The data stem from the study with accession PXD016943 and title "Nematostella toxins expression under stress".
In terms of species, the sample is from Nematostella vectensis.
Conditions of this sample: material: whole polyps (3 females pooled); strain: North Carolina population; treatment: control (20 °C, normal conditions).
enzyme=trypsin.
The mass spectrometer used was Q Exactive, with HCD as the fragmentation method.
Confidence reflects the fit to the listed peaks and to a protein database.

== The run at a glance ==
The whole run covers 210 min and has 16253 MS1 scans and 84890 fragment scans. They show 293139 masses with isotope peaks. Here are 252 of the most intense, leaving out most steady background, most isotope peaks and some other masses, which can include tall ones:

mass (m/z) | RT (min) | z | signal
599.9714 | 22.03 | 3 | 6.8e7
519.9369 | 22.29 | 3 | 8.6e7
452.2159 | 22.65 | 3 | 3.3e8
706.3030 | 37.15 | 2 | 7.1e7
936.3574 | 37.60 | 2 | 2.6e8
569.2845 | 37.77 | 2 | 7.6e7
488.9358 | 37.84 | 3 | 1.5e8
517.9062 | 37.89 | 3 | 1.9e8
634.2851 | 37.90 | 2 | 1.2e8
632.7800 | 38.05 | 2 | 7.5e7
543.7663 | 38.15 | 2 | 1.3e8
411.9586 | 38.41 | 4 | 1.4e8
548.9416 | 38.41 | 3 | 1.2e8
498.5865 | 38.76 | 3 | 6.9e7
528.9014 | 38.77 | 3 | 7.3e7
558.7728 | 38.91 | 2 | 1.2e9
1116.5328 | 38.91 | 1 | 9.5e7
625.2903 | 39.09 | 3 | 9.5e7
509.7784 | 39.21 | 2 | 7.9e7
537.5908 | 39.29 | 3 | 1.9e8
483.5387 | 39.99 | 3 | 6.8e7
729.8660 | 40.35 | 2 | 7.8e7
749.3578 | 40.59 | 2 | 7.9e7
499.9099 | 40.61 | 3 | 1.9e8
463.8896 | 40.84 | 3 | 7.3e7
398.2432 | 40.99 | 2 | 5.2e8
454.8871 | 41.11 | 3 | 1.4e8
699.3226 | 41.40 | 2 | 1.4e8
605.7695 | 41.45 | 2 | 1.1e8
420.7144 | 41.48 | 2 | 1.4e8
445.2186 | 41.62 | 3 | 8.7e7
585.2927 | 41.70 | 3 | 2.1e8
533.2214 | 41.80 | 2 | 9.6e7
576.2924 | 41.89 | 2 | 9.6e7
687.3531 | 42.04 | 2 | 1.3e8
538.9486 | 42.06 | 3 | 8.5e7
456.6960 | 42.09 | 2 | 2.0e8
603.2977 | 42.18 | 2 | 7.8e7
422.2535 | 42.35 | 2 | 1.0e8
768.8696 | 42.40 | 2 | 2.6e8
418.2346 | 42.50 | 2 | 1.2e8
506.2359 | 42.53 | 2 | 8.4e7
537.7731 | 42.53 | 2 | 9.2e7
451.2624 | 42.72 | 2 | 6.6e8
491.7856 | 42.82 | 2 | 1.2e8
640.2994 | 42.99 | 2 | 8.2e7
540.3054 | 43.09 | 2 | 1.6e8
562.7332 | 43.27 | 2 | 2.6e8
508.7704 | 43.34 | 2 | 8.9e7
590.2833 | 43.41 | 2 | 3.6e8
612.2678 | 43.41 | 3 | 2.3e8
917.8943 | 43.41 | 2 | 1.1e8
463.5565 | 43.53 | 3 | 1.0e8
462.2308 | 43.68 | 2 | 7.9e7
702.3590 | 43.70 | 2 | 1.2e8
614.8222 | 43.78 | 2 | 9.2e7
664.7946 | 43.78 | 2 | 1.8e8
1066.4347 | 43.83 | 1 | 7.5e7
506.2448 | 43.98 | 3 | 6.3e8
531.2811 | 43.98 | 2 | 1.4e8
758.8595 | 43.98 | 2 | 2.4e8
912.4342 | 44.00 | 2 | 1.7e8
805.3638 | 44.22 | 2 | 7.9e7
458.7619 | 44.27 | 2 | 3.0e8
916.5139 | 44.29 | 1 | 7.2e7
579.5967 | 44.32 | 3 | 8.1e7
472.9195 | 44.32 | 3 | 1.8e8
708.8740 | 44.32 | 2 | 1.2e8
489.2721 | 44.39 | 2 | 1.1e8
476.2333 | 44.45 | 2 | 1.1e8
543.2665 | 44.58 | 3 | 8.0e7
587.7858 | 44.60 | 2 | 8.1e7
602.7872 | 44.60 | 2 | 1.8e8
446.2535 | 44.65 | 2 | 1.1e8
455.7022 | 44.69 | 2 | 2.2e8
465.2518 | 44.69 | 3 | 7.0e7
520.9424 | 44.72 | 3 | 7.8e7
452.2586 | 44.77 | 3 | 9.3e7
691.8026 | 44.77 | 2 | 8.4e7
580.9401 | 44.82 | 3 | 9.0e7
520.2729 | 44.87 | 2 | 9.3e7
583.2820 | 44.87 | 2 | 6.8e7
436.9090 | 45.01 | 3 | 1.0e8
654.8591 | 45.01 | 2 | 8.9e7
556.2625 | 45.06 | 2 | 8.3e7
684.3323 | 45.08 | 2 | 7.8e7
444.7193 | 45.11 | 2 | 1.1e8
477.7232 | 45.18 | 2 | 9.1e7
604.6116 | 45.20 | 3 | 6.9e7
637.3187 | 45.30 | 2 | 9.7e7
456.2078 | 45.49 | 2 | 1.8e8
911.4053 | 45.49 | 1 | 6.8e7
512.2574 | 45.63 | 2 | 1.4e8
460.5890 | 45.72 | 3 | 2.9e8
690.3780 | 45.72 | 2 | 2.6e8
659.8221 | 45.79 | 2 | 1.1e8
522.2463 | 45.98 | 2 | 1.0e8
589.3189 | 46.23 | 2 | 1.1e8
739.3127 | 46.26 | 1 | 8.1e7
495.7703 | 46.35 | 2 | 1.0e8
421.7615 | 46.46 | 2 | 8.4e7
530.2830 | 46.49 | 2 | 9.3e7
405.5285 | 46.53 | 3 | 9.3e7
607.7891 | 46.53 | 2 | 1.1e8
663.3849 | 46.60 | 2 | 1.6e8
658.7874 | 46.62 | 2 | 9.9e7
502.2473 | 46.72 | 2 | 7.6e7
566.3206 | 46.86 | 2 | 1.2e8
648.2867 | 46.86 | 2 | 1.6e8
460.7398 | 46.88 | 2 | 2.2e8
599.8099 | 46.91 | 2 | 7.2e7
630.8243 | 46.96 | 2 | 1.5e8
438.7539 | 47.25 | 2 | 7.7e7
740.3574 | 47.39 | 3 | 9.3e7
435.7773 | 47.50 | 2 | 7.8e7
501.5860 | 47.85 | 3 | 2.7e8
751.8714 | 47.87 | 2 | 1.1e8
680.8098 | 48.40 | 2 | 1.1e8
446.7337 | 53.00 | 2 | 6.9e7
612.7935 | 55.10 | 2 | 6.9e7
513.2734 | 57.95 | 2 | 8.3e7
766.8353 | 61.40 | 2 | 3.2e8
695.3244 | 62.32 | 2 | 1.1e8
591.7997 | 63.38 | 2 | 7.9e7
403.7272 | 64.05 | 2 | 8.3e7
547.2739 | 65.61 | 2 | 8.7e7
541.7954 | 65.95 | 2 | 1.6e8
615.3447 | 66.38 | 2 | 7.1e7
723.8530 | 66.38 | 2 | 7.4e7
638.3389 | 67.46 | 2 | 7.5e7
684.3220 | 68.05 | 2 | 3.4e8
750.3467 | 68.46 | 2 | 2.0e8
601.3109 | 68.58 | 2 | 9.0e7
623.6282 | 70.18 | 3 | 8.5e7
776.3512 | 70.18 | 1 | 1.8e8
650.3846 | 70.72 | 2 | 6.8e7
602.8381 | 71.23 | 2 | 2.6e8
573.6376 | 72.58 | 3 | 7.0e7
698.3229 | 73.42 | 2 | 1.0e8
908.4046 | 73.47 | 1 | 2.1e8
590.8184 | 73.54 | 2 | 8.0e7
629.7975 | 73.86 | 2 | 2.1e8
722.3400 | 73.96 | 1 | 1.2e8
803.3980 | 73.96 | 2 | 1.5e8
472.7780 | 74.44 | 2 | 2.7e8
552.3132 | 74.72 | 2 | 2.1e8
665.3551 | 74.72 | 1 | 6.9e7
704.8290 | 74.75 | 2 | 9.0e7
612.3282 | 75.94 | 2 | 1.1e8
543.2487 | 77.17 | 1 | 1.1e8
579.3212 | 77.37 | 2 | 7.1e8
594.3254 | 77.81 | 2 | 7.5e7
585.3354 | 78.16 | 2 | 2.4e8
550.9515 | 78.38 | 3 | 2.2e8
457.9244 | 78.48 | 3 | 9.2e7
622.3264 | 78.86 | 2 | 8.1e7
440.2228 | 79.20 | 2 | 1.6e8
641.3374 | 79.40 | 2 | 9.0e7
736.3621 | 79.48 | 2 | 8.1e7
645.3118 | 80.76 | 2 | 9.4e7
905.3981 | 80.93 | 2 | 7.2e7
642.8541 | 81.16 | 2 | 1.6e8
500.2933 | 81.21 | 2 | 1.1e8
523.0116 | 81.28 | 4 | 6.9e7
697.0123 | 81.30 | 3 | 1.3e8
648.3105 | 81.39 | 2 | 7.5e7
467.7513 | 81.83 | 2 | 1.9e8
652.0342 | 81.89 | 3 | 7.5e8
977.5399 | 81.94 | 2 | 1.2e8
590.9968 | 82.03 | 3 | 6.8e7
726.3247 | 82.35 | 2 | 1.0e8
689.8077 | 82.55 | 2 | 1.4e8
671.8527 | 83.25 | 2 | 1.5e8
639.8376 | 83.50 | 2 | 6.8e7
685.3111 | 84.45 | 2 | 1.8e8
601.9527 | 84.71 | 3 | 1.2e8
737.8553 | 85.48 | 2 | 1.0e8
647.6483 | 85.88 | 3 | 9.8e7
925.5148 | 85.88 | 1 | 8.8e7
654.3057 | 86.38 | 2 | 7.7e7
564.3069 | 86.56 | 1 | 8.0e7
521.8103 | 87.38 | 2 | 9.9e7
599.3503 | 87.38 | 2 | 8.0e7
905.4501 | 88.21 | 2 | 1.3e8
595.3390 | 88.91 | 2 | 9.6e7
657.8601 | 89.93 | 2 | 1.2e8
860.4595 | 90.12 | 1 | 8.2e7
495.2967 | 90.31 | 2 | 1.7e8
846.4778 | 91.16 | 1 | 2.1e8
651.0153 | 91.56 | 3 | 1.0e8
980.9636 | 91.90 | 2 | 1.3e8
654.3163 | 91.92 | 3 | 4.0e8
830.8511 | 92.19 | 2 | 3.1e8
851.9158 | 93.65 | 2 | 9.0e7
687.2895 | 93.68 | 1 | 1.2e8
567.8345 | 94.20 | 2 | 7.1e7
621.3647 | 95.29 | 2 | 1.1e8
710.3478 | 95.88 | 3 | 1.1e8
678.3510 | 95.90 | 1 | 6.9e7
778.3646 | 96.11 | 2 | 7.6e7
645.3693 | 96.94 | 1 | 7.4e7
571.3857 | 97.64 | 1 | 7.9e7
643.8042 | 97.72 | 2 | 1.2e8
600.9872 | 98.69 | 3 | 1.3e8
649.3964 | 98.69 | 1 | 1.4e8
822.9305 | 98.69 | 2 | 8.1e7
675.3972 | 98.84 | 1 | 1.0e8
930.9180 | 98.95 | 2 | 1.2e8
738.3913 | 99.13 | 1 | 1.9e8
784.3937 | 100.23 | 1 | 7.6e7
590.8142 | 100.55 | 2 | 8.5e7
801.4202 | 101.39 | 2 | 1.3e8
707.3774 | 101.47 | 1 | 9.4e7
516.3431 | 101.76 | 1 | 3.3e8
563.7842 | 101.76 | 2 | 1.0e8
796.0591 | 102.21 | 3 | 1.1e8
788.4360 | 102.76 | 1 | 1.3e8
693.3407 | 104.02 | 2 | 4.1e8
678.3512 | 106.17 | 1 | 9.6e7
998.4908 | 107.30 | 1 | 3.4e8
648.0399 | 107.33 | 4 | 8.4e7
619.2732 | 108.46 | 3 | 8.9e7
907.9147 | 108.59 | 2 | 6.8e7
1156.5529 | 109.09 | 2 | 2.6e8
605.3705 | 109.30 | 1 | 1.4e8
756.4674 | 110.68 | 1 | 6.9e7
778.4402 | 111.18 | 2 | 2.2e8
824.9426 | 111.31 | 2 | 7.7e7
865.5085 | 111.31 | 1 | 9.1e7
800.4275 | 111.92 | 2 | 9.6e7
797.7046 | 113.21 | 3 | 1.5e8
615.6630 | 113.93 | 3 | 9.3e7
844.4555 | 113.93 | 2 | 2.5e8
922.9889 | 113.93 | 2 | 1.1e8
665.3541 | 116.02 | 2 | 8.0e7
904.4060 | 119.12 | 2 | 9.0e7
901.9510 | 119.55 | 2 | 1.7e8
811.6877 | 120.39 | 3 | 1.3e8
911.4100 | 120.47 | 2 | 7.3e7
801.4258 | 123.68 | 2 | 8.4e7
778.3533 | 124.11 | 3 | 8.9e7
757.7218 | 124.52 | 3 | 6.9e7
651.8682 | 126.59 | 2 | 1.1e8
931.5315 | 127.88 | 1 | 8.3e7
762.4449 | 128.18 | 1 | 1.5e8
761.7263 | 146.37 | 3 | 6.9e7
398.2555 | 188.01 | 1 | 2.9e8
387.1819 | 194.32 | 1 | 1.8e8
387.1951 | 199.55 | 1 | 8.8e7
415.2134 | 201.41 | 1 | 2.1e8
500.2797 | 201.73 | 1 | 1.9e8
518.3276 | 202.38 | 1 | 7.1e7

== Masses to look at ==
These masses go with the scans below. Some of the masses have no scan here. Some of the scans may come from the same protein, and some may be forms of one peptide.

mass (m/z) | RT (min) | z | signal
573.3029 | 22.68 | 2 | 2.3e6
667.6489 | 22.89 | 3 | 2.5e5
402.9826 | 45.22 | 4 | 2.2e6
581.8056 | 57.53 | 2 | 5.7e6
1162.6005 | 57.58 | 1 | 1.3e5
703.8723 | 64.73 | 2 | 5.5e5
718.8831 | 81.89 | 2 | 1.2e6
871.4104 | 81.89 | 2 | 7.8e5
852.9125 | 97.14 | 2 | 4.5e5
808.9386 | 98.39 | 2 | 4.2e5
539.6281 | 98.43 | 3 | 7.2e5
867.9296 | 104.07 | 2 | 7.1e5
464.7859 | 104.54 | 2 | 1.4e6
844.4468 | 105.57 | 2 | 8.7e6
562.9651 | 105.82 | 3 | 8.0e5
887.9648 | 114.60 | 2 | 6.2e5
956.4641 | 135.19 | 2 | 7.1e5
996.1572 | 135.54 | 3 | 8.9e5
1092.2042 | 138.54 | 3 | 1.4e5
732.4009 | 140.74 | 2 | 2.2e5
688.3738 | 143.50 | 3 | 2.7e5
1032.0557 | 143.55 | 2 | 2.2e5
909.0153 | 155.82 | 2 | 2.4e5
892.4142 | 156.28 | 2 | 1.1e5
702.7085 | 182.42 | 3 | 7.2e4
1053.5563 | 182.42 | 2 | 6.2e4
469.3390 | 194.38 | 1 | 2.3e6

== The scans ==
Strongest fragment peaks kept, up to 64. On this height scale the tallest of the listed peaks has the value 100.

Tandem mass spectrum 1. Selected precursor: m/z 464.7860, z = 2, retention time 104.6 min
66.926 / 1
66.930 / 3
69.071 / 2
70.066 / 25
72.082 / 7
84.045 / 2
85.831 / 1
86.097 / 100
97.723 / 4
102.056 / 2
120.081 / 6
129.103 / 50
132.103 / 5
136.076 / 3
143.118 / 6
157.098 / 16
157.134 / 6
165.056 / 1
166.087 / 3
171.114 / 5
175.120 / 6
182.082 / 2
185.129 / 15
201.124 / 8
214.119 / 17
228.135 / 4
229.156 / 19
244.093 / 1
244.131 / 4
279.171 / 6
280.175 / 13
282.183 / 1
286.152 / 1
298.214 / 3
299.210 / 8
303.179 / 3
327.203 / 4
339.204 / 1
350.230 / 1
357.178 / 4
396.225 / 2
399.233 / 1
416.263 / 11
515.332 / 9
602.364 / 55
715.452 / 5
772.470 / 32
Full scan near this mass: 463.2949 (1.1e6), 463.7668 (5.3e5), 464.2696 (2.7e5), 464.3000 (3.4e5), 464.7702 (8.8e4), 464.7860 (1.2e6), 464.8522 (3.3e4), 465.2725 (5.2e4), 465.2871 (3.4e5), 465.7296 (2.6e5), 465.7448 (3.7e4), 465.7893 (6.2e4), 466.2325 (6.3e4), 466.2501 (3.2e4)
Identified fragments: 72.082 immonium V, 84.045 immonium E-H2O, 86.097 immonium L/I, 102.056 immonium E, 129.103 a2+, 157.098 b2+, 175.120 y1+, 286.152 y2-NH3+, 303.179 y2+, 396.225 b4-H2O+, 399.233 y3-NH3+, 416.263 y3+, 515.332 y4+, 772.470 y6+
Plausible peptides:
#1 GVKEVLQR, probability 80%
#2 other, probability 20%
Protein: 3'-5' exoribonuclease 1 (NEMVEDRAFT_v1g82503, A7RIG2), if the peptide is right

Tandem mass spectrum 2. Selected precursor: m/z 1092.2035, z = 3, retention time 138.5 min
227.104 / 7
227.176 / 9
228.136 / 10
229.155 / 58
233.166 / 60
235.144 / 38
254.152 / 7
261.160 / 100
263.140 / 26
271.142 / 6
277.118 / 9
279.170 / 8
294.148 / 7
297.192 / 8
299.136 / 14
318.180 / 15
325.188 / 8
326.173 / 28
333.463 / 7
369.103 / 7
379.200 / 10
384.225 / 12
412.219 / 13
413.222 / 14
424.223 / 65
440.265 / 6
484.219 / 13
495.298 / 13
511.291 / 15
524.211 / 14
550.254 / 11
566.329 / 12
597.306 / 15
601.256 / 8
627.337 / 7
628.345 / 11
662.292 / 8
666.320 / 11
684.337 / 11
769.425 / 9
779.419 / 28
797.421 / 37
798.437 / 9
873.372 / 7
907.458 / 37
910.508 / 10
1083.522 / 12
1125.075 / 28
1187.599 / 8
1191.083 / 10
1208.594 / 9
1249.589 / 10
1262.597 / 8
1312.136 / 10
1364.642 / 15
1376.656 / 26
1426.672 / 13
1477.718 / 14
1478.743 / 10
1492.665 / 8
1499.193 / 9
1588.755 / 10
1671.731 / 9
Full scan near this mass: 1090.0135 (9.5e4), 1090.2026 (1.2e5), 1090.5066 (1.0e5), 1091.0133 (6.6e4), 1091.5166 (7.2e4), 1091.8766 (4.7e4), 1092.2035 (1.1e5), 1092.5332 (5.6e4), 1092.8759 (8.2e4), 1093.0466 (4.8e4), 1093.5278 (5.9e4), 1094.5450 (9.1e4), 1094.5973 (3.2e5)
Identified fragments: 233.166 a2+, 261.160 b2+, 325.188 int. VQP, 326.173 int. PEV, 424.223 b3+, 495.298 y4+, 566.329 y5+, 907.458 y8+, 1125.075 y20++, 1249.589 y11+, 1364.642 y12+, 1477.718 y13+
Plausible peptides:
#1 FLYVEDEEPEVFSLVIDDVQPEDAGKYK at M+1, probability 90%
Protein: Ig-like domain-containing protein (NEMVEDRAFT_v1g60863, A7RGL5)

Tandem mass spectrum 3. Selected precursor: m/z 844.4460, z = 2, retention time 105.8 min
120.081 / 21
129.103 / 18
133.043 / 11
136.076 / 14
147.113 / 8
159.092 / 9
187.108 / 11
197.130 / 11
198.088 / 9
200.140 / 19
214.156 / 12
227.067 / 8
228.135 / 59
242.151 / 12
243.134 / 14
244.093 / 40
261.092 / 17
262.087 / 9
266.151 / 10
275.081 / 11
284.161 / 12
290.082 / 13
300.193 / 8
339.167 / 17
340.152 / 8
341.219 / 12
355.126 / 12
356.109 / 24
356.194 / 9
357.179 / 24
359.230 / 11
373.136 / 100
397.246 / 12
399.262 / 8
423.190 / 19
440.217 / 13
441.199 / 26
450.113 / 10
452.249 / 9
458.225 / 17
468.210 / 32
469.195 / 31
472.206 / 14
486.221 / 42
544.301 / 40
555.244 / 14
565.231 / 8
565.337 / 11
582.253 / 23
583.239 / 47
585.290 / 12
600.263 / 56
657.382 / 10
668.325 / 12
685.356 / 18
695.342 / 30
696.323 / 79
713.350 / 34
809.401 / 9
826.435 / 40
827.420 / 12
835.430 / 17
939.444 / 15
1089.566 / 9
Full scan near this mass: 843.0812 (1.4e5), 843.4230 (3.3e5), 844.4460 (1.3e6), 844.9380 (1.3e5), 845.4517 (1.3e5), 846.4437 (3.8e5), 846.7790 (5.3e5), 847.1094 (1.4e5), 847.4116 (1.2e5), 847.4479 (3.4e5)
Identified fragments: none
Plausible peptides: no confident match

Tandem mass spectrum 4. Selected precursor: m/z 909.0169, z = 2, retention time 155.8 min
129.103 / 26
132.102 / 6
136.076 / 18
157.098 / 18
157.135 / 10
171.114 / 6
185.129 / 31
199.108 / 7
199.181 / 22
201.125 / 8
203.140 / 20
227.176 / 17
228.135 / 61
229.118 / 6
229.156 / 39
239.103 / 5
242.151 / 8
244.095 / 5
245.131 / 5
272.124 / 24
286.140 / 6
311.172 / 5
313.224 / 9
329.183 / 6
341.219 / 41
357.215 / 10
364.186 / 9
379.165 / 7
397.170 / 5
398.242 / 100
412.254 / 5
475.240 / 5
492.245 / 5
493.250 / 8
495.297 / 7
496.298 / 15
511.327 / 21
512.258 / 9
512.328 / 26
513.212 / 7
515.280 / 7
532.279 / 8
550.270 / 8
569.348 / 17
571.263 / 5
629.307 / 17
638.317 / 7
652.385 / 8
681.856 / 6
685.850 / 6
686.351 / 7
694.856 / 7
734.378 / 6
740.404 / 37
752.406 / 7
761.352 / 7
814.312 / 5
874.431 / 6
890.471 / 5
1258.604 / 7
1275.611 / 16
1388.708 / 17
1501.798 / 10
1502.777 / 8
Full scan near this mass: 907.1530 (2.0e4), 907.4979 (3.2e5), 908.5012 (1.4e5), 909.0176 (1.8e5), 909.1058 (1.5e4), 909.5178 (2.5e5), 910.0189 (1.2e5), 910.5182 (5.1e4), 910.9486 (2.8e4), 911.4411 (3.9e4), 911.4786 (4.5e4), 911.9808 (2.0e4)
Identified fragments: 129.103 a2+, 132.102 y1+, 157.098 b2+, 185.129 y2-H2O+, 203.140 y2+, 272.124 b3+, 286.140 int. GDL, 357.215 int. DLK, 493.250 b9-NH3++, 532.279 b5+, 550.270 b10-H2O++, 629.307 b12-H2O++, 638.317 b12++, 685.850 b13-H2O++, 686.351 b13-NH3++, 694.856 b13++, 761.352 b7+, 874.431 b8+, 1258.604 b12-NH3+, 1388.708 b13+, 1501.798 b14+
Plausible peptides:
#1 VGDLFNDLKDGTILIAL, probability 99%
Protein: Calponin-homology (CH) domain-containing protein (NEMVEDRAFT_v1g105300, A7S5D1)

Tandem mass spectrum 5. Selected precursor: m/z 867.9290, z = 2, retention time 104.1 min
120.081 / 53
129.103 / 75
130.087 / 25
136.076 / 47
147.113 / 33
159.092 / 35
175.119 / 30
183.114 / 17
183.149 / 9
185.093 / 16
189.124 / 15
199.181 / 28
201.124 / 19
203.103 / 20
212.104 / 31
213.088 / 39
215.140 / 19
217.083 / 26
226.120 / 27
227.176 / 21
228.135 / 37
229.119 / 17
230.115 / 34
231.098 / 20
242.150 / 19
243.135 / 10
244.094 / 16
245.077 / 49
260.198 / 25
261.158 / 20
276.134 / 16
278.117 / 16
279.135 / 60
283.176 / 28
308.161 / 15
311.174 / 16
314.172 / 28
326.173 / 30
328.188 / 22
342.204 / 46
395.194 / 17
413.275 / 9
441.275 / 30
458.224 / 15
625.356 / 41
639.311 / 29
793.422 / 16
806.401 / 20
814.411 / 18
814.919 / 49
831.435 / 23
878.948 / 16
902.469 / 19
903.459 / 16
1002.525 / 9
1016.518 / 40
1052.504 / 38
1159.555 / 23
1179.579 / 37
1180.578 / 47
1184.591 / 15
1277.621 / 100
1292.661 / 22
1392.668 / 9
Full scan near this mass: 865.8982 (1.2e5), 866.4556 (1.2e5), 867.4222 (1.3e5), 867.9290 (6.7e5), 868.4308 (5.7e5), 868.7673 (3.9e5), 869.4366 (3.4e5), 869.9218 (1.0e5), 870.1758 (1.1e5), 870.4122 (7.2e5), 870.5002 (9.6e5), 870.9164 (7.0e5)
Identified fragments: 120.081 immonium F, 129.103 y1-H2O+, 130.087 y1-NH3+, 147.113 y1+, 159.092 immonium W, 203.103 a2+, 213.088 b2-H2O+, 231.098 b2+, 260.198 y2+, 326.173 b3-H2O+, 458.224 b4+, 639.311 y10++, 1052.504 y8+, 1180.578 y9+, 1277.621 y10+
Plausible peptides:
#1 ETLNPQWSEQFDLK, probability 90%
Protein: C2 domain-containing protein (NEMVEDRAFT_v1g91324, A7RS41)

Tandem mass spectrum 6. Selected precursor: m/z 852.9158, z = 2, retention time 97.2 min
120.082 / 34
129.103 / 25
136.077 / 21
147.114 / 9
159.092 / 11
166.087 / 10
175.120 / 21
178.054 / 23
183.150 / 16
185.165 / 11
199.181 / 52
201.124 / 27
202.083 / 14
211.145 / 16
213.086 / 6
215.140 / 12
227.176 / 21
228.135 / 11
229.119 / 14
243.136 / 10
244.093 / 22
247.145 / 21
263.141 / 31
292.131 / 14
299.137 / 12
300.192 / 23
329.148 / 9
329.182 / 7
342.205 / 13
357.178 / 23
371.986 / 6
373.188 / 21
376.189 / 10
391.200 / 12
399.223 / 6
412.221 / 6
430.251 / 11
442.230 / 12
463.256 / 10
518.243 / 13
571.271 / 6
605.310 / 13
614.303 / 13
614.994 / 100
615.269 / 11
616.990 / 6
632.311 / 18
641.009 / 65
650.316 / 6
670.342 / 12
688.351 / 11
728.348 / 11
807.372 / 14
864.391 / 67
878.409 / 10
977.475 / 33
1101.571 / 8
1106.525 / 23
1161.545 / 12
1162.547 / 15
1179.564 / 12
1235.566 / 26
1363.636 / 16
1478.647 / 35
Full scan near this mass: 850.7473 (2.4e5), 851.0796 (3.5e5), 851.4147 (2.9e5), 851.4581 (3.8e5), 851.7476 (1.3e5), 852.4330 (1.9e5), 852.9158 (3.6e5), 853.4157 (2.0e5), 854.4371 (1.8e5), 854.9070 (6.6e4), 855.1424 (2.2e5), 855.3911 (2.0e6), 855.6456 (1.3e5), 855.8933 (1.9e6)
Identified fragments: 175.120 y1+, 199.181 a2+, 227.176 b2+, 244.093 int. DGA, 342.205 b3+, 357.178 int. IDGA, 399.223 b4+, 605.310 y5+, 728.348 b7+, 807.372 y7+, 864.391 y8+, 977.475 y9+, 1106.525 y10+, 1235.566 y11+, 1363.636 y13+, 1478.647 y14+
Plausible peptides:
#1 IIDGAEELGSDMEAVR, probability 99%
Protein: Calponin-homology (CH) domain-containing protein (NEMVEDRAFT_v1g105300, A7S5D1)

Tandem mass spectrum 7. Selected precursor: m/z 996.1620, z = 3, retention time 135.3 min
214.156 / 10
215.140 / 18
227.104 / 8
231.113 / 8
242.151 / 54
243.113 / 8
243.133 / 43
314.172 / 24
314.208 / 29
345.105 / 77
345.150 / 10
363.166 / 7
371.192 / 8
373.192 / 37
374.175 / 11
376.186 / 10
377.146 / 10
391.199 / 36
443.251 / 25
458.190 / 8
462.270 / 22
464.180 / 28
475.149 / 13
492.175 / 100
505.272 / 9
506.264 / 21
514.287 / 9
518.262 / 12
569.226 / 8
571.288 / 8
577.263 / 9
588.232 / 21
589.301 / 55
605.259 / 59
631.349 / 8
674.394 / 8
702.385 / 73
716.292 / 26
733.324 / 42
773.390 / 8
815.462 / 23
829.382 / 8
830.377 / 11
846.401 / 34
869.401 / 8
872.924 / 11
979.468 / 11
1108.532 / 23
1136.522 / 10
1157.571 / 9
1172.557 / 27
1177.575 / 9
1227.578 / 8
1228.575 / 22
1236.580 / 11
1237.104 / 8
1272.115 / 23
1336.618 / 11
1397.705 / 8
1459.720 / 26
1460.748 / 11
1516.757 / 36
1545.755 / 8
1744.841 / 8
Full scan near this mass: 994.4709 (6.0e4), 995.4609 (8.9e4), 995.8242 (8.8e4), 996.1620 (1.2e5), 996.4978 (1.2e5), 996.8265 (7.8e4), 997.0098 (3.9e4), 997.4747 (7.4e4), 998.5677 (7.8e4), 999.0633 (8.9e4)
Identified fragments: 314.208 b3+, 443.251 b4+, 462.270 y4+, 514.287 b5+, 869.401 y7+, 872.924 y15++, 979.468 y17++, 1172.557 y20++, 1227.578 y21-H2O++, 1236.580 y21++, 1272.115 y22++, 1336.618 y23++, 1397.705 y12+, 1744.841 y15+
Plausible peptides:
#1 SLLEAQEEQNVEAFTEAVKEYDSISR at M+1, probability 90%
Protein: Alpha-soluble NSF attachment protein (NEMVEDRAFT_v1g174745, A7SV93)

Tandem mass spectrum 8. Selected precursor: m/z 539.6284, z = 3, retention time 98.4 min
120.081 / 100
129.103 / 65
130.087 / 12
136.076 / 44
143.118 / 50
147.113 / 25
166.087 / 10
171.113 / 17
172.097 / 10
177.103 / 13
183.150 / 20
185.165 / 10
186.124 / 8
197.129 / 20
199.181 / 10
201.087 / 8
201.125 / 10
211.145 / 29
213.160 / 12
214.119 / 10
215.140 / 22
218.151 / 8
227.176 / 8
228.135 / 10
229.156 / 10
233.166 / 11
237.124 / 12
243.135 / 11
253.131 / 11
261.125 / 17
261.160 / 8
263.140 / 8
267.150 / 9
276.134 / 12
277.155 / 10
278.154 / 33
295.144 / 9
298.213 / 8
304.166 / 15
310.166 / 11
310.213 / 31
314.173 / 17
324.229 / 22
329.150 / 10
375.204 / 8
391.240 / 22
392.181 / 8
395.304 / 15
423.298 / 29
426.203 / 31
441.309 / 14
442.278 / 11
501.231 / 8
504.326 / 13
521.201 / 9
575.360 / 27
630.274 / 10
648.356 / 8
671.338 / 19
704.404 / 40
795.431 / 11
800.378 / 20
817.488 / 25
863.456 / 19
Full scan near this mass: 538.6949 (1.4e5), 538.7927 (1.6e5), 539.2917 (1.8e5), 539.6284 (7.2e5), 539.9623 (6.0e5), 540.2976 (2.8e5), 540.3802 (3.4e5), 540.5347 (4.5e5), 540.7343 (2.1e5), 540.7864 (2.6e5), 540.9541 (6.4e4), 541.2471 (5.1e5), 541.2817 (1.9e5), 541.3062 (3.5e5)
Identified fragments: 129.103 y1-H2O+, 130.087 y1-NH3+, 143.118 a2+, 147.113 y1+, 171.113 b2+, 261.125 y2-NH3+, 263.140 b5-NH3++, 278.154 y2+, 298.213 int. ALI, 314.173 int. LEA, 391.240 y3+, 392.181 b7-NH3++, 501.231 int. KENE, 504.326 y4+, 575.360 y5+, 671.338 b6+, 704.404 y6+, 800.378 b7+, 817.488 y7+
Plausible peptides:
#1 GLKENEELEALIMK, probability 99%
Protein: NADH dehydrogenase [ubiquinone] 1 alpha subcomplex subunit 13 (NEMVEDRAFT_v1g108313, A7S864)

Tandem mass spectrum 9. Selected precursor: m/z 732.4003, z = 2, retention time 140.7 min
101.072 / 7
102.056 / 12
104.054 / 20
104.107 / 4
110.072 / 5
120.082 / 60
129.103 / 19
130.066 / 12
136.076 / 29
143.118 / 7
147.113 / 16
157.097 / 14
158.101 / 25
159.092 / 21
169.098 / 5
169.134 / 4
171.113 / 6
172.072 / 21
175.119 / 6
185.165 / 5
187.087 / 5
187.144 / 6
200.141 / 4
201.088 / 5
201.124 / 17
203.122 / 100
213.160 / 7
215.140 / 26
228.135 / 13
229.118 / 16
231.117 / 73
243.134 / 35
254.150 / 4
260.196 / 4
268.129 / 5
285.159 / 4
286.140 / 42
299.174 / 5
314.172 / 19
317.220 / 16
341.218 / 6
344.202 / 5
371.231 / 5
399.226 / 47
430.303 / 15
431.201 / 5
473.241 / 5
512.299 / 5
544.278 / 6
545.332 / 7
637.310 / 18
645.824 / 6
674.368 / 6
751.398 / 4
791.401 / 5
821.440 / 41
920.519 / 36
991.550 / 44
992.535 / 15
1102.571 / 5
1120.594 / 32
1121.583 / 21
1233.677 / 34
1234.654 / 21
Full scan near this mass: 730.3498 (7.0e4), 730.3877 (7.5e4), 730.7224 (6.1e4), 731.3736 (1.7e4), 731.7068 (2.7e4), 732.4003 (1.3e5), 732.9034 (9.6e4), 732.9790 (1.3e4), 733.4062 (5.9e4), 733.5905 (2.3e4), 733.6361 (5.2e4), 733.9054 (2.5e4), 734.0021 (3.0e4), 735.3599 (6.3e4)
Identified fragments: 102.056 immonium E, 104.054 immonium M, 120.082 immonium F, 129.103 y1-H2O+, 143.118 int. VA-CO, 147.113 y1+, 171.113 int. VA, 185.165 int. VI-CO, 201.088 int. AE, 201.124 int. EV-CO, 203.122 a2+, 213.160 int. VI, 215.140 int. IE-CO, 229.118 int. EV, 231.117 b2+, 243.134 int. IE, 260.196 y2+, 317.220 y3+, 344.202 b3+, 473.241 b4+, 821.440 y7+, 991.550 y9+, 1120.594 y10+, 1233.677 y11+
Plausible peptides:
#1 MVIEVAEEVFGIK, probability 85%
#2 MVIEAVEEVFGIK, probability 15%
Protein: FAD-binding FR-type domain-containing protein (NEMVEDRAFT_v1g221545, A7T2U8)

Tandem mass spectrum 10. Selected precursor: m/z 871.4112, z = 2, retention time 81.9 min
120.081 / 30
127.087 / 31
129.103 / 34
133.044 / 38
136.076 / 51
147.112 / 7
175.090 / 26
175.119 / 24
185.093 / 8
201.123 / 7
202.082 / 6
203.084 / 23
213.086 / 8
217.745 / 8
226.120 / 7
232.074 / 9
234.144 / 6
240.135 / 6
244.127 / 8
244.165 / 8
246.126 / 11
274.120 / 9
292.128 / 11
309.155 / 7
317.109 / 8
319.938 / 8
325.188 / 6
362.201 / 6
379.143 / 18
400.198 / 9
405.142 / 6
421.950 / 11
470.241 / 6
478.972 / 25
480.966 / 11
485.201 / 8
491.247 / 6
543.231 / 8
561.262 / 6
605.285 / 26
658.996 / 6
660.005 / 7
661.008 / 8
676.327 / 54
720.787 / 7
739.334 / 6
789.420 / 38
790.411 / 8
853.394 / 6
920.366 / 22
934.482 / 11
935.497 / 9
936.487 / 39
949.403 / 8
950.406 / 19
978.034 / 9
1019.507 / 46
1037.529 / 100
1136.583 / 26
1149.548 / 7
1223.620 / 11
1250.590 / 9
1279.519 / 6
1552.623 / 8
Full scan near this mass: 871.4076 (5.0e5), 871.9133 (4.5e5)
Identified fragments: 120.081 immonium F, 129.103 y1-H2O+, 147.112 y1+, 175.090 a2+, 201.123 int. VT, 202.082 int. NS, 203.084 b2+, 234.144 y2+, 317.109 int. SDN, 362.201 y3+, 405.142 b4+, 491.247 y4+, 605.285 y5+, 676.327 y6+, 936.487 y8+, 1019.507 y9-H2O+, 1037.529 y9+, 1136.583 y10+, 1223.620 y11+
Plausible peptides:
#1 AMSDNSVTFLANEQSK, probability 99%
Protein: EGF-like domain-containing protein (NEMVEDRAFT_v1g218117, A7SVI9)

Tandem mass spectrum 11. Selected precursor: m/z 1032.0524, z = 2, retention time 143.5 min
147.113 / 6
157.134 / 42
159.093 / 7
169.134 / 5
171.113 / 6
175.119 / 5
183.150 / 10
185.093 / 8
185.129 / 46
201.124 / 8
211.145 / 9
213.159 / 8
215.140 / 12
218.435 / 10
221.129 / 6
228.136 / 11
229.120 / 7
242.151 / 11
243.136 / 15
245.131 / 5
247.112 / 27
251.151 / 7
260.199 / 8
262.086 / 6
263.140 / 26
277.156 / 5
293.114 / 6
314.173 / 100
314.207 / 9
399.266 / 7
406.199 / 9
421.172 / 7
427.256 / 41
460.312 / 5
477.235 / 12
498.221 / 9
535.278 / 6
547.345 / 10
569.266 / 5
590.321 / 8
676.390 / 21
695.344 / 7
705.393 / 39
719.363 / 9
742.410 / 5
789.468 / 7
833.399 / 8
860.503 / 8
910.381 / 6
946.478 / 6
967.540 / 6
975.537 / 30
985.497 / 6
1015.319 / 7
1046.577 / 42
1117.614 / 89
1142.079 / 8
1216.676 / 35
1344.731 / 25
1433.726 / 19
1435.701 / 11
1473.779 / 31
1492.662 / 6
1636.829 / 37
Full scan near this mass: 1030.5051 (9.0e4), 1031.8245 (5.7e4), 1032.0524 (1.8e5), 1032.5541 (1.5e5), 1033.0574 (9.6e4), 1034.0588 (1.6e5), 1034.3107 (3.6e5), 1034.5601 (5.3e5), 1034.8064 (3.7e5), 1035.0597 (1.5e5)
Identified fragments: 147.113 y1+, 157.134 a2+, 171.113 int. VA, 185.129 b2+, 201.124 int. SI, 215.140 int. IE-CO, 228.136 int. QV, 242.151 int. VAA, 243.136 int. IE, 260.199 y2+, 277.156 int. IY, 293.114 int. YE, 314.173 b3+, 314.207 int. SIL, 406.199 int. EIY, 421.172 int. YEQ, 427.256 b4+, 460.312 y4+, 547.345 y5+, 590.321 b5+, 676.390 y6+, 719.363 b6+, 789.468 y7+, 860.503 y8+, 946.478 b8+, 975.537 y9+, 1046.577 y10+, 1117.614 y11+, 1216.676 y12+, 1344.731 y13+, 1473.779 y14+, 1636.829 y15+
Plausible peptides:
#1 AIEIYEQVAADAIESSILK, probability 99%
Protein: Alpha-soluble NSF attachment protein (NEMVEDRAFT_v1g174745, A7SV93)

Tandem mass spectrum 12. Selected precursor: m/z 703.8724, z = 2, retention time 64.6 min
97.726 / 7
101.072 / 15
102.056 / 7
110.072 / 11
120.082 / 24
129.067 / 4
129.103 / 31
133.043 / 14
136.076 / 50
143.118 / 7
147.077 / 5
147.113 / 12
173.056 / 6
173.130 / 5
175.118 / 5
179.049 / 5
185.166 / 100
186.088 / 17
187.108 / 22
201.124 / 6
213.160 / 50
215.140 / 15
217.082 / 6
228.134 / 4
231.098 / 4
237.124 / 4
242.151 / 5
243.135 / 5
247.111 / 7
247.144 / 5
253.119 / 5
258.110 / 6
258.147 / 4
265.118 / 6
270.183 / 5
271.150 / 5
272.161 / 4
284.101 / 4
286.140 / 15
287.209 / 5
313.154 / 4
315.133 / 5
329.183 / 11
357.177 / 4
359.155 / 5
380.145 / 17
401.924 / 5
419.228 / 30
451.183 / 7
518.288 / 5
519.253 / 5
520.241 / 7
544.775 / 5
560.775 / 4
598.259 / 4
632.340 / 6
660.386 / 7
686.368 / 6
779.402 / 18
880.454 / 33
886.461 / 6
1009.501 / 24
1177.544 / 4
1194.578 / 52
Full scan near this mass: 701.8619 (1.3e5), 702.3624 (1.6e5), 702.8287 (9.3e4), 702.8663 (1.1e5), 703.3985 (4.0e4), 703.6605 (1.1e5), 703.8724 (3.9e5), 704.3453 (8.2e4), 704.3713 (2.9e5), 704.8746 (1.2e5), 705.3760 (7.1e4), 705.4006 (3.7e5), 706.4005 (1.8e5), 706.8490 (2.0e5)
Identified fragments: 101.072 immonium Q, 102.056 immonium E, 120.082 immonium F, 129.103 y1-H2O+, 147.113 y1+, 185.166 a2+, 186.088 int. GQ, 213.160 b2+, 231.098 int. ET, 258.110 int. QE, 258.147 y2-NH3+, 270.183 b3+, 315.133 int. GQE, 359.155 int. QET, 419.228 y4+, 518.288 y5+, 560.775 y10-NH3++, 632.340 y6+, 779.402 y7+, 880.454 y8+, 1009.501 y9+, 1177.544 y11-NH3+, 1194.578 y11+
Plausible peptides:
#1 LVGQETFNVGSQK, probability 99%
Protein: Fas apoptotic inhibitory molecule 1 (NEMVEDRAFT_v1g237413, A7SPL7)

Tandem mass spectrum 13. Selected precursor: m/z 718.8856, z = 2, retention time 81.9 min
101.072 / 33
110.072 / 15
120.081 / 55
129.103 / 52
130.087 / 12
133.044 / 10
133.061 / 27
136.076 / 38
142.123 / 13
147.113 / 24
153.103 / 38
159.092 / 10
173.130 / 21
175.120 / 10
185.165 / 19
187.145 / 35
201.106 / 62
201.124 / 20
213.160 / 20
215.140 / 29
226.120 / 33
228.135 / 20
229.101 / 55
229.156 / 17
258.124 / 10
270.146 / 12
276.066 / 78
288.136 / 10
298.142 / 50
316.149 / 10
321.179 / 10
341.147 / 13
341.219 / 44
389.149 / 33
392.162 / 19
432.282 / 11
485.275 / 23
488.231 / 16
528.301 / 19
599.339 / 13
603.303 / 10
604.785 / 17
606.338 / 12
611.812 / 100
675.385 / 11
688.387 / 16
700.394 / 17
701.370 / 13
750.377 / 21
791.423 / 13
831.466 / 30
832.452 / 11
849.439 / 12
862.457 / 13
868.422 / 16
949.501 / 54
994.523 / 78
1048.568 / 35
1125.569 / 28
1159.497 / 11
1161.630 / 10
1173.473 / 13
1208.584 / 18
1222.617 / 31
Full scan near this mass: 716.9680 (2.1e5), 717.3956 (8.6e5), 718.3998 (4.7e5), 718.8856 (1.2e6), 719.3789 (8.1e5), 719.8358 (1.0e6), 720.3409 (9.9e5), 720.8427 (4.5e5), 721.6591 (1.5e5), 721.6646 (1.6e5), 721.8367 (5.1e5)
Identified fragments: 129.103 y1-H2O+, 130.087 y1-NH3+, 136.076 immonium Y, 147.113 y1+, 187.145 a2+, 215.140 b2+, 392.162 int. PMY, 432.282 y4+, 603.303 y11-NH3++, 611.812 y11++, 700.394 y7-NH3+, 831.466 y8+, 994.523 y9+, 1125.569 y10+, 1222.617 y11+
Plausible peptides:
#1 LTPMYNGEVATLK, probability 90%
Protein: Ig-like domain-containing protein (NEMVEDRAFT_v1g60863, A7RGL5)

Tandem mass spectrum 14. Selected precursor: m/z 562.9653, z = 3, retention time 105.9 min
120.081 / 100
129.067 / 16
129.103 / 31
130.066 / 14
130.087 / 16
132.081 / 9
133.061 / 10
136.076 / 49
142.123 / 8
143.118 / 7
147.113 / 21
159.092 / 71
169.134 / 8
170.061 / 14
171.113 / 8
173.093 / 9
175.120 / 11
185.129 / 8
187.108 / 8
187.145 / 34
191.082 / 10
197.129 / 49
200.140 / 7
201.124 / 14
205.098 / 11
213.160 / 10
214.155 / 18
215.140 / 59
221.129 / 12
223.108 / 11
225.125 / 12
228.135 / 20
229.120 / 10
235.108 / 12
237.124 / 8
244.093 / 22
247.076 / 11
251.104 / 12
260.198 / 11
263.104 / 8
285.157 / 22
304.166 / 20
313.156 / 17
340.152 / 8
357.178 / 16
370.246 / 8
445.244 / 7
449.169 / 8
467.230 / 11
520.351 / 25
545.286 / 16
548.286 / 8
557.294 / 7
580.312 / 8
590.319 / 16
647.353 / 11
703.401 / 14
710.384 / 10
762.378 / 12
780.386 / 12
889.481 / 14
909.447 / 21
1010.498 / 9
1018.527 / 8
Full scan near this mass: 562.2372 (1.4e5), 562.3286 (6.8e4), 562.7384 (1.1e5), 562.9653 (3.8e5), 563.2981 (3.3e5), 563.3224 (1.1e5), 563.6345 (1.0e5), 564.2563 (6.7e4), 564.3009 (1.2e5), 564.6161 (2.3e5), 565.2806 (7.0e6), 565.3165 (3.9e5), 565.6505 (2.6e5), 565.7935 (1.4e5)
Identified fragments: 129.103 y1-H2O+, 130.087 y1-NH3+, 147.113 y1+, 159.092 immonium W, 214.155 a2+, 225.125 b2-NH3+, 340.152 b3-NH3+, 357.178 b3+, 445.244 y7++, 467.230 b4-H2O+, 545.286 y9++, 580.312 b5-H2O+, 590.319 y5+, 703.401 y6+, 762.378 b13-NH3++, 780.386 b7-H2O+, 889.481 y7+, 1018.527 y8+
Plausible peptides:
#1 QIDQLAEWLDKAEK, probability 99%
Protein: Calponin-homology (CH) domain-containing protein (NEMVEDRAFT_v1g105300, A7S5D1)

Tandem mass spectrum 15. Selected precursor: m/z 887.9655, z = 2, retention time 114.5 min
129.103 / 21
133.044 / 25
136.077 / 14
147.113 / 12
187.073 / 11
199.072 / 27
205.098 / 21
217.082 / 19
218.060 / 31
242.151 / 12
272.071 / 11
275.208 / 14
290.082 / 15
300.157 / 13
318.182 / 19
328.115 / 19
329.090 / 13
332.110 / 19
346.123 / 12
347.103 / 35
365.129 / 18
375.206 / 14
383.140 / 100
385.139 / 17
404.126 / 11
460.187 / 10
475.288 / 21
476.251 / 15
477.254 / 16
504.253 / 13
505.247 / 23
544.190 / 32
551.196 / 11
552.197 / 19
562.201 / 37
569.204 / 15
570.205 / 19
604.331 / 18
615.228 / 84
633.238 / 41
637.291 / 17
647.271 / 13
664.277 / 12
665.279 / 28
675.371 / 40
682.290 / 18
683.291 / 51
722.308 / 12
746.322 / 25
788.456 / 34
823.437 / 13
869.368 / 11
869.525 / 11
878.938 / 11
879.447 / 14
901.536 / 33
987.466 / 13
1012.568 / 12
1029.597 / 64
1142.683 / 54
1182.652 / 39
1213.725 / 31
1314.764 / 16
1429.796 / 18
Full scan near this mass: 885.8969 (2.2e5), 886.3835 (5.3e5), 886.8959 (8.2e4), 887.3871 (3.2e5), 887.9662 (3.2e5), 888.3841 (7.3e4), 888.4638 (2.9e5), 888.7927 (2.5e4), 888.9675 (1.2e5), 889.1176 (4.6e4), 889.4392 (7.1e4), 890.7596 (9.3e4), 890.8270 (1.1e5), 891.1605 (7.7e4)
Identified fragments: 129.103 y1-H2O+, 147.113 y1+, 199.072 b2-H2O+, 217.082 b2+, 242.151 int. IQ, 275.208 y2+, 328.115 b3-H2O+, 332.110 int. SED, 346.123 b3+, 475.288 y4+, 544.190 b5-H2O+, 562.201 b5+, 604.331 y5+, 615.228 b6-H2O+, 633.238 b6+, 675.371 y6+, 746.322 b7+, 788.456 y7+, 823.437 y15++, 879.447 p-NH3++, 901.536 y8+, 987.466 b9+, 1012.568 y9-NH3+, 1029.597 y9+, 1142.683 y10+, 1213.725 y11+, 1314.764 y12+, 1429.796 y13+
Plausible peptides:
#1 (+42.01)-SSEDTAIQLIAEAEKK, probability 99%
Protein: Alpha-soluble NSF attachment protein (NEMVEDRAFT_v1g174745, A7SV93)

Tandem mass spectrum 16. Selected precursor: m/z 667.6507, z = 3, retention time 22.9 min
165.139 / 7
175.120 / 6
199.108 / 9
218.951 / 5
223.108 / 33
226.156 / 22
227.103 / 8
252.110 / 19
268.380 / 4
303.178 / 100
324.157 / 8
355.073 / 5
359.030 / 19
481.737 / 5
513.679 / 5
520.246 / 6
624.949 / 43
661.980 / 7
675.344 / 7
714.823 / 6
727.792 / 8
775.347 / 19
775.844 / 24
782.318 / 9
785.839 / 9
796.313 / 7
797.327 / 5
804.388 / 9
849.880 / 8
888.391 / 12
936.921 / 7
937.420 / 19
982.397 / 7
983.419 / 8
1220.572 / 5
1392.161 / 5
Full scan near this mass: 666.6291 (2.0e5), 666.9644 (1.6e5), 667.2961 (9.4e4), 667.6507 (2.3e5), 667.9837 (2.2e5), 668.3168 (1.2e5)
Identified fragments: 175.120 y1+, 199.108 int. PE-CO, 226.156 b2+, 227.103 int. PE, 303.178 y2+, 324.157 int. PPE, 481.737 y8++, 520.246 b9++, 624.949 y16+++, 675.344 y5+, 775.347 y13++, 775.844 y13++ M+1, 804.388 y6+, 849.880 b15++, 888.391 y15++, 936.921 y16++
Plausible peptides:
#1 KPPEPMTEESAEEKDQR, probability 99%
Protein: RRM domain-containing protein (NEMVEDRAFT_v1g216000, A7SQW0)

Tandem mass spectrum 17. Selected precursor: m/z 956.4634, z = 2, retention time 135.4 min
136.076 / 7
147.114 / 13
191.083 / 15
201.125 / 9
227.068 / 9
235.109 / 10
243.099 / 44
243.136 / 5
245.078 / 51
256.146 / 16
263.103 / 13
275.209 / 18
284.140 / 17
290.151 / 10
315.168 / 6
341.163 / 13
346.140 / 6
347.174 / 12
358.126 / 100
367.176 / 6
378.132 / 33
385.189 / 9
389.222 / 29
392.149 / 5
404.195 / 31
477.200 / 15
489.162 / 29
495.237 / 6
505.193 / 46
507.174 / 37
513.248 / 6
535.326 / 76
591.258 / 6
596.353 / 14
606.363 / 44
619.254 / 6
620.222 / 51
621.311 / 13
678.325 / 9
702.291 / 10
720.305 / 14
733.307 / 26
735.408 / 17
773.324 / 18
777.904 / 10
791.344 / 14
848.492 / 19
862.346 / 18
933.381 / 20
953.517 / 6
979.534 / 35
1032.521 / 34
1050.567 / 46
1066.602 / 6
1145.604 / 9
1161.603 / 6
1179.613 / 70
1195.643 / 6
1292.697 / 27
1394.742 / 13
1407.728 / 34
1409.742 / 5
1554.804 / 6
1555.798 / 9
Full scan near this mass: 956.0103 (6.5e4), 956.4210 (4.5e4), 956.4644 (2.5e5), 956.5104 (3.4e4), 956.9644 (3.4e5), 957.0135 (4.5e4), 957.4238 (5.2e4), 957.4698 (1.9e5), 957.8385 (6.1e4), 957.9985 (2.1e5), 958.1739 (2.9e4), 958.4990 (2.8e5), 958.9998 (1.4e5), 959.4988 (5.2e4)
Identified fragments: 136.076 immonium Y, 147.114 y1+, 227.068 int. ED-H2O, 235.109 int. DF-CO, 243.099 b2+, 243.136 int. IE, 245.078 int. ED, 263.103 int. DF, 275.209 y2+, 358.126 b3+, 378.132 int. DFD, 389.222 int. PYK, 392.149 int. EDF, 477.200 a4+, 505.193 b4+, 507.174 int. EDFD, 535.326 y4+, 606.363 y5+, 620.222 b5+, 733.307 b6+, 735.408 y6+, 777.904 y13++, 848.492 y7+, 862.346 b7+, 933.381 b8+, 979.534 y8+, 1050.567 y9+, 1161.603 y10-H2O+, 1179.613 y10+, 1292.697 y11+, 1407.728 y12+, 1554.804 y13+, 1555.798 y13+ M+1
Plausible peptides:
#1 (+42.01)-AEDFDIEAMLEAPYKK, probability 99%
Protein: RRM domain-containing protein (NEMVEDRAFT_v1g216000, A7SQW0)

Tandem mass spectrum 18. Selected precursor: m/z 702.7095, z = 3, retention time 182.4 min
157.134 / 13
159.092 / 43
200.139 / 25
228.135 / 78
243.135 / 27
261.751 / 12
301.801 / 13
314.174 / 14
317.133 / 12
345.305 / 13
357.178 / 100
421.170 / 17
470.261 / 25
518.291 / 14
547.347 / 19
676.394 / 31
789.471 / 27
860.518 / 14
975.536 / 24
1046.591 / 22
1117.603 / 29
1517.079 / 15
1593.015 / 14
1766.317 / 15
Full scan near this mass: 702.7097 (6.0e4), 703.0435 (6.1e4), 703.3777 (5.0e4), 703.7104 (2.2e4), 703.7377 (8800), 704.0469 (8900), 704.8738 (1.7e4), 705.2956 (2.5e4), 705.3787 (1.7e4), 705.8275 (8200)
Relative to scan 11, this peptide measures about 43.02 Da heavier. The peaks in common include that scan's y5+, y6+, y7+, y8+, y9+, y10+ and y11+. Moved by the same mass: scan 11's b4+ to 470.261.
Identified fragments: 200.139 a2+, 228.135 b2+, 243.135 int. IE, 314.174 int. AIE, 357.178 b3+, 421.170 int. YEQ, 470.261 b4+, 547.347 y5+, 676.394 y6+, 789.471 y7+, 860.518 y8+, 975.536 y9+, 1046.591 y10+, 1117.603 y11+
Plausible peptides:
#1 (+43.01)-AIEIYEQVAADAIESSILK, probability 85%
#2 other, probability 15%
Protein: Alpha-soluble NSF attachment protein (NEMVEDRAFT_v1g174745, A7SV93)

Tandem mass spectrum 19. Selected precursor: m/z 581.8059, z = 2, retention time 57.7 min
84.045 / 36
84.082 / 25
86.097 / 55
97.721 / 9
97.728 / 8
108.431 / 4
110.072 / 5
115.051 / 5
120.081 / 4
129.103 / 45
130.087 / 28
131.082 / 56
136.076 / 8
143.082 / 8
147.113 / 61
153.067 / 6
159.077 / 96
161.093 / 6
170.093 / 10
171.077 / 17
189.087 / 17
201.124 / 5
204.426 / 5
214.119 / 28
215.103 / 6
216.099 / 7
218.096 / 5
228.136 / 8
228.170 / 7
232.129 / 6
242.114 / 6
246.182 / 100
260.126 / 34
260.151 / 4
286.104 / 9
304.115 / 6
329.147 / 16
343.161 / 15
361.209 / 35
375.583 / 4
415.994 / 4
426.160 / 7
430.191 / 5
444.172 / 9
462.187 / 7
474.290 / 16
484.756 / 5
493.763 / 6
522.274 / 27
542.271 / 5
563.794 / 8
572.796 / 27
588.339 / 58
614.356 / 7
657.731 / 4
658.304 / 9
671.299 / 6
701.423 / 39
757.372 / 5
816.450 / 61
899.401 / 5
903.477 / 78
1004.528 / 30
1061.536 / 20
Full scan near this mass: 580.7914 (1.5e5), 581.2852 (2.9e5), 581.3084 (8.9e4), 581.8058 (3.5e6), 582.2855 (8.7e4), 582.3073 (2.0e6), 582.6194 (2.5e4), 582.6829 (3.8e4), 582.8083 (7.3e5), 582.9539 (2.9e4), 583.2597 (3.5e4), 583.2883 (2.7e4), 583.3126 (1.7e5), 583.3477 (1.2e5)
Identified fragments: 84.082 immonium K-NH3, 86.097 immonium L/I, 129.103 y1-H2O+, 130.087 y1-NH3+, 131.082 a2+, 147.113 y1+, 159.077 b2+, 161.093 int. TS-CO, 171.077 int. TS-H2O, 189.087 int. TS, 215.103 int. DV, 228.136 int. IN, 228.170 y2-H2O+, 232.129 a3+, 242.114 b3-H2O+, 246.182 y2+, 260.126 b3+, 286.104 int. TSD-H2O, 304.115 int. TSD, 329.147 b4-H2O+, 343.161 int. DIN, 361.209 y3+, 430.191 int. SDIN, 444.172 b5-H2O+, 462.187 b5+, 474.290 y4+, 493.763 y9-H2O++, 522.274 y10-H2O++, 572.796 p-H2O++, 588.339 y5+, 671.299 b7-H2O+, 701.423 y6+, 816.450 y7+, 899.401 b9-H2O+, 903.477 y8+, 1004.528 y9+
Plausible peptides:
#1 TGTSDINLDVK, probability 99%
Protein: EGF-like domain-containing protein (NEMVEDRAFT_v1g218117, A7SVI9)

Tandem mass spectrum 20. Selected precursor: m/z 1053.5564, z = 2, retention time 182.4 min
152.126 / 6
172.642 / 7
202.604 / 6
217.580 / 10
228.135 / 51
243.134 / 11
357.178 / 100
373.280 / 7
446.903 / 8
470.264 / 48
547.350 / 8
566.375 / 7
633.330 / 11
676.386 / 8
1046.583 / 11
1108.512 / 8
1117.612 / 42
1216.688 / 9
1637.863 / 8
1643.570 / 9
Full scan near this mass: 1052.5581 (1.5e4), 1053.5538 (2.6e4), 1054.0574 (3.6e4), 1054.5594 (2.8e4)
Same neutral mass as scan 18, at another charge and at about the same time. The peaks in common include that scan's b2+, b3+, b4+, y5+, y6+, y10+ and y11+.
Identified fragments: 228.135 b2+, 243.134 int. IE, 357.178 b3+, 373.280 y3+, 470.264 b4+, 547.350 y5+, 633.330 b5+, 676.386 y6+, 1046.583 y10+, 1117.612 y11+, 1216.688 y12+
Plausible peptides:
#1 (+43.01)-AIEIYEQVAADAIESSILK, probability 90%
Protein: Alpha-soluble NSF attachment protein (NEMVEDRAFT_v1g174745, A7SV93)

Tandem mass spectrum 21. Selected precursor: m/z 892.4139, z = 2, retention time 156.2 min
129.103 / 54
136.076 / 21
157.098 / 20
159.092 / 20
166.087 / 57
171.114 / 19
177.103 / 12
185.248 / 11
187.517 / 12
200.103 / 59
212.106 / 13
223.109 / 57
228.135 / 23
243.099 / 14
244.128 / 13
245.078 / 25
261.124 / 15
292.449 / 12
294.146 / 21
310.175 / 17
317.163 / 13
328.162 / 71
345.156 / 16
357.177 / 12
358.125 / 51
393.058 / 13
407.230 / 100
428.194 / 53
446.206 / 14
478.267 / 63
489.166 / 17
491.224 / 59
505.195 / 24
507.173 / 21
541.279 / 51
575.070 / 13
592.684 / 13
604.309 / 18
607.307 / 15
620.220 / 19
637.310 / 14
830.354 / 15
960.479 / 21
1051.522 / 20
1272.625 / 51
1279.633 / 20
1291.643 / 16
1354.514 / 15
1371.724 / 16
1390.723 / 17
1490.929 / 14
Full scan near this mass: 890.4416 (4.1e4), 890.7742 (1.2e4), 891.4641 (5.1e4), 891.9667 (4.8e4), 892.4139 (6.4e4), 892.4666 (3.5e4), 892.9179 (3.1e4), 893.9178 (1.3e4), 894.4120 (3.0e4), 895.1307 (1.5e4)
Against scan 17, the neutral mass is about 128.10 Da lighter. The peaks in common include scan 17's b2+, b3+, b4+ and b5+. Moved by the same mass: scan 17's y4+ to 407.230 (y3+ here), y5+ to 478.267 (y4+ here), y6+ to 607.307 (y5+ here), y10+ to 1051.522 (y9+ here), y12+ to 1279.633 (y11+ here).
Identified fragments: 129.103 y1-H2O+, 136.076 immonium Y, 243.099 b2+, 310.175 y2+, 358.125 b3+, 407.230 y3+, 478.267 y4+, 505.195 b4+, 507.173 int. EDFD, 607.307 y5+, 620.220 b5+, 1051.522 y9+, 1279.633 y11+
Plausible peptides:
#1 (+42.01)-AEDFDIEAMLEAPYK, probability 99%
Protein: RRM domain-containing protein (NEMVEDRAFT_v1g216000, A7SQW0)

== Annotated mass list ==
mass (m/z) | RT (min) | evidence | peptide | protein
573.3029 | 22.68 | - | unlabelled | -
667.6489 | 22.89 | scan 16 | KPPEPMTEESAEEKDQR | RRM domain-containing protein (A7SQW0)
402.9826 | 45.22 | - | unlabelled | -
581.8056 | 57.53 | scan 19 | TGTSDINLDVK | EGF-like domain-containing protein (A7SVI9)
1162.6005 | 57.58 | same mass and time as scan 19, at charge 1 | TGTSDINLDVK | EGF-like domain-containing protein (A7SVI9)
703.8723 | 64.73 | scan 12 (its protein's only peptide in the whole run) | LVGQETFNVGSQK | Fas apoptotic inhibitory molecule 1 (A7SPL7) (rests on one peptide)
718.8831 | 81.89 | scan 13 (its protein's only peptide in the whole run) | LTPMYNGEVATLK | Ig-like domain-containing protein (A7RGL5) (rests on one peptide)
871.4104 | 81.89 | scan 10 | AMSDNSVTFLANEQSK | EGF-like domain-containing protein (A7SVI9)
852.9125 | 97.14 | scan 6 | IIDGAEELGSDMEAVR | Calponin-homology (CH) domain-containing protein (A7S5D1)
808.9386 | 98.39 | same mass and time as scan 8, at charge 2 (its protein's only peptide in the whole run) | GLKENEELEALIMK | NADH dehydrogenase [ubiquinone] 1 alpha subcomplex subunit 13 (A7S864) (rests on one peptide)
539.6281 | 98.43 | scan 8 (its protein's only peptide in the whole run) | GLKENEELEALIMK | NADH dehydrogenase [ubiquinone] 1 alpha subcomplex subunit 13 (A7S864) (rests on one peptide)
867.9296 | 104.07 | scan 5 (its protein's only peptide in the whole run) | ETLNPQWSEQFDLK | C2 domain-containing protein (A7RS41) (rests on one peptide)
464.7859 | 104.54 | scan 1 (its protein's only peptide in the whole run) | GVKEVLQR (uncertain) | 3'-5' exoribonuclease 1 (A7RIG2), if the peptide is right (rests on one peptide)
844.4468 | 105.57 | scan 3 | unlabelled | -
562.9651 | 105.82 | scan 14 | QIDQLAEWLDKAEK | Calponin-homology (CH) domain-containing protein (A7S5D1)
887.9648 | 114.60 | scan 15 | (+42.01)-SSEDTAIQLIAEAEKK | Alpha-soluble NSF attachment protein (A7SV93)
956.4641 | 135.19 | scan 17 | (+42.01)-AEDFDIEAMLEAPYKK | RRM domain-containing protein (A7SQW0)
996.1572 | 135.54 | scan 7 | SLLEAQEEQNVEAFTEAVKEYDSISR at M+1 | Alpha-soluble NSF attachment protein (A7SV93)
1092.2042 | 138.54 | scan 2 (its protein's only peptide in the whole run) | FLYVEDEEPEVFSLVIDDVQPEDAGKYK at M+1 | Ig-like domain-containing protein (A7RGL5) (rests on one peptide)
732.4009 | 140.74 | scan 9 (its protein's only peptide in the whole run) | MVIEVAEEVFGIK | FAD-binding FR-type domain-containing protein (A7T2U8) (rests on one peptide)
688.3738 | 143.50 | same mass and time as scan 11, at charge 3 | AIEIYEQVAADAIESSILK | Alpha-soluble NSF attachment protein (A7SV93)
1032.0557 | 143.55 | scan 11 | AIEIYEQVAADAIESSILK | Alpha-soluble NSF attachment protein (A7SV93)
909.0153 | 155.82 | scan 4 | VGDLFNDLKDGTILIAL | Calponin-homology (CH) domain-containing protein (A7S5D1)
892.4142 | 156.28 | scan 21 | (+42.01)-AEDFDIEAMLEAPYK | RRM domain-containing protein (A7SQW0)
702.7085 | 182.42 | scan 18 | (+43.01)-AIEIYEQVAADAIESSILK | Alpha-soluble NSF attachment protein (A7SV93)
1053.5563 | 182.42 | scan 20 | (+43.01)-AIEIYEQVAADAIESSILK | Alpha-soluble NSF attachment protein (A7SV93)
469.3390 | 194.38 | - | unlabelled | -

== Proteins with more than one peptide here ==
- Scans 2 and 13: 2 peptides of Ig-like domain-containing protein (NEMVEDRAFT_v1g60863, A7RGL5). These scans cover residues 93-120 and 225-237 of its 428 residues.
- Scans 4, 6 and 14: 3 peptides of Calponin-homology (CH) domain-containing protein (NEMVEDRAFT_v1g105300, A7S5D1). These scans cover residues 29-45 and 399-428 of its 549 residues.
- Scans 7, 11, 15, 18 and 20: 3 peptides of Alpha-soluble NSF attachment protein (NEMVEDRAFT_v1g174745, A7SV93). These scans cover residues 2-17, 178-196 and 243-268 of its 291 residues.
- Scans 10 and 19: 2 peptides of EGF-like domain-containing protein (NEMVEDRAFT_v1g218117, A7SVI9). These scans cover residues 79-94 and 737-747 of its 4953 residues.
- Scans 16, 17 and 21: 3 peptides of RRM domain-containing protein (NEMVEDRAFT_v1g216000, A7SQW0). These scans cover residues 2-17 and 103-119 of its 468 residues.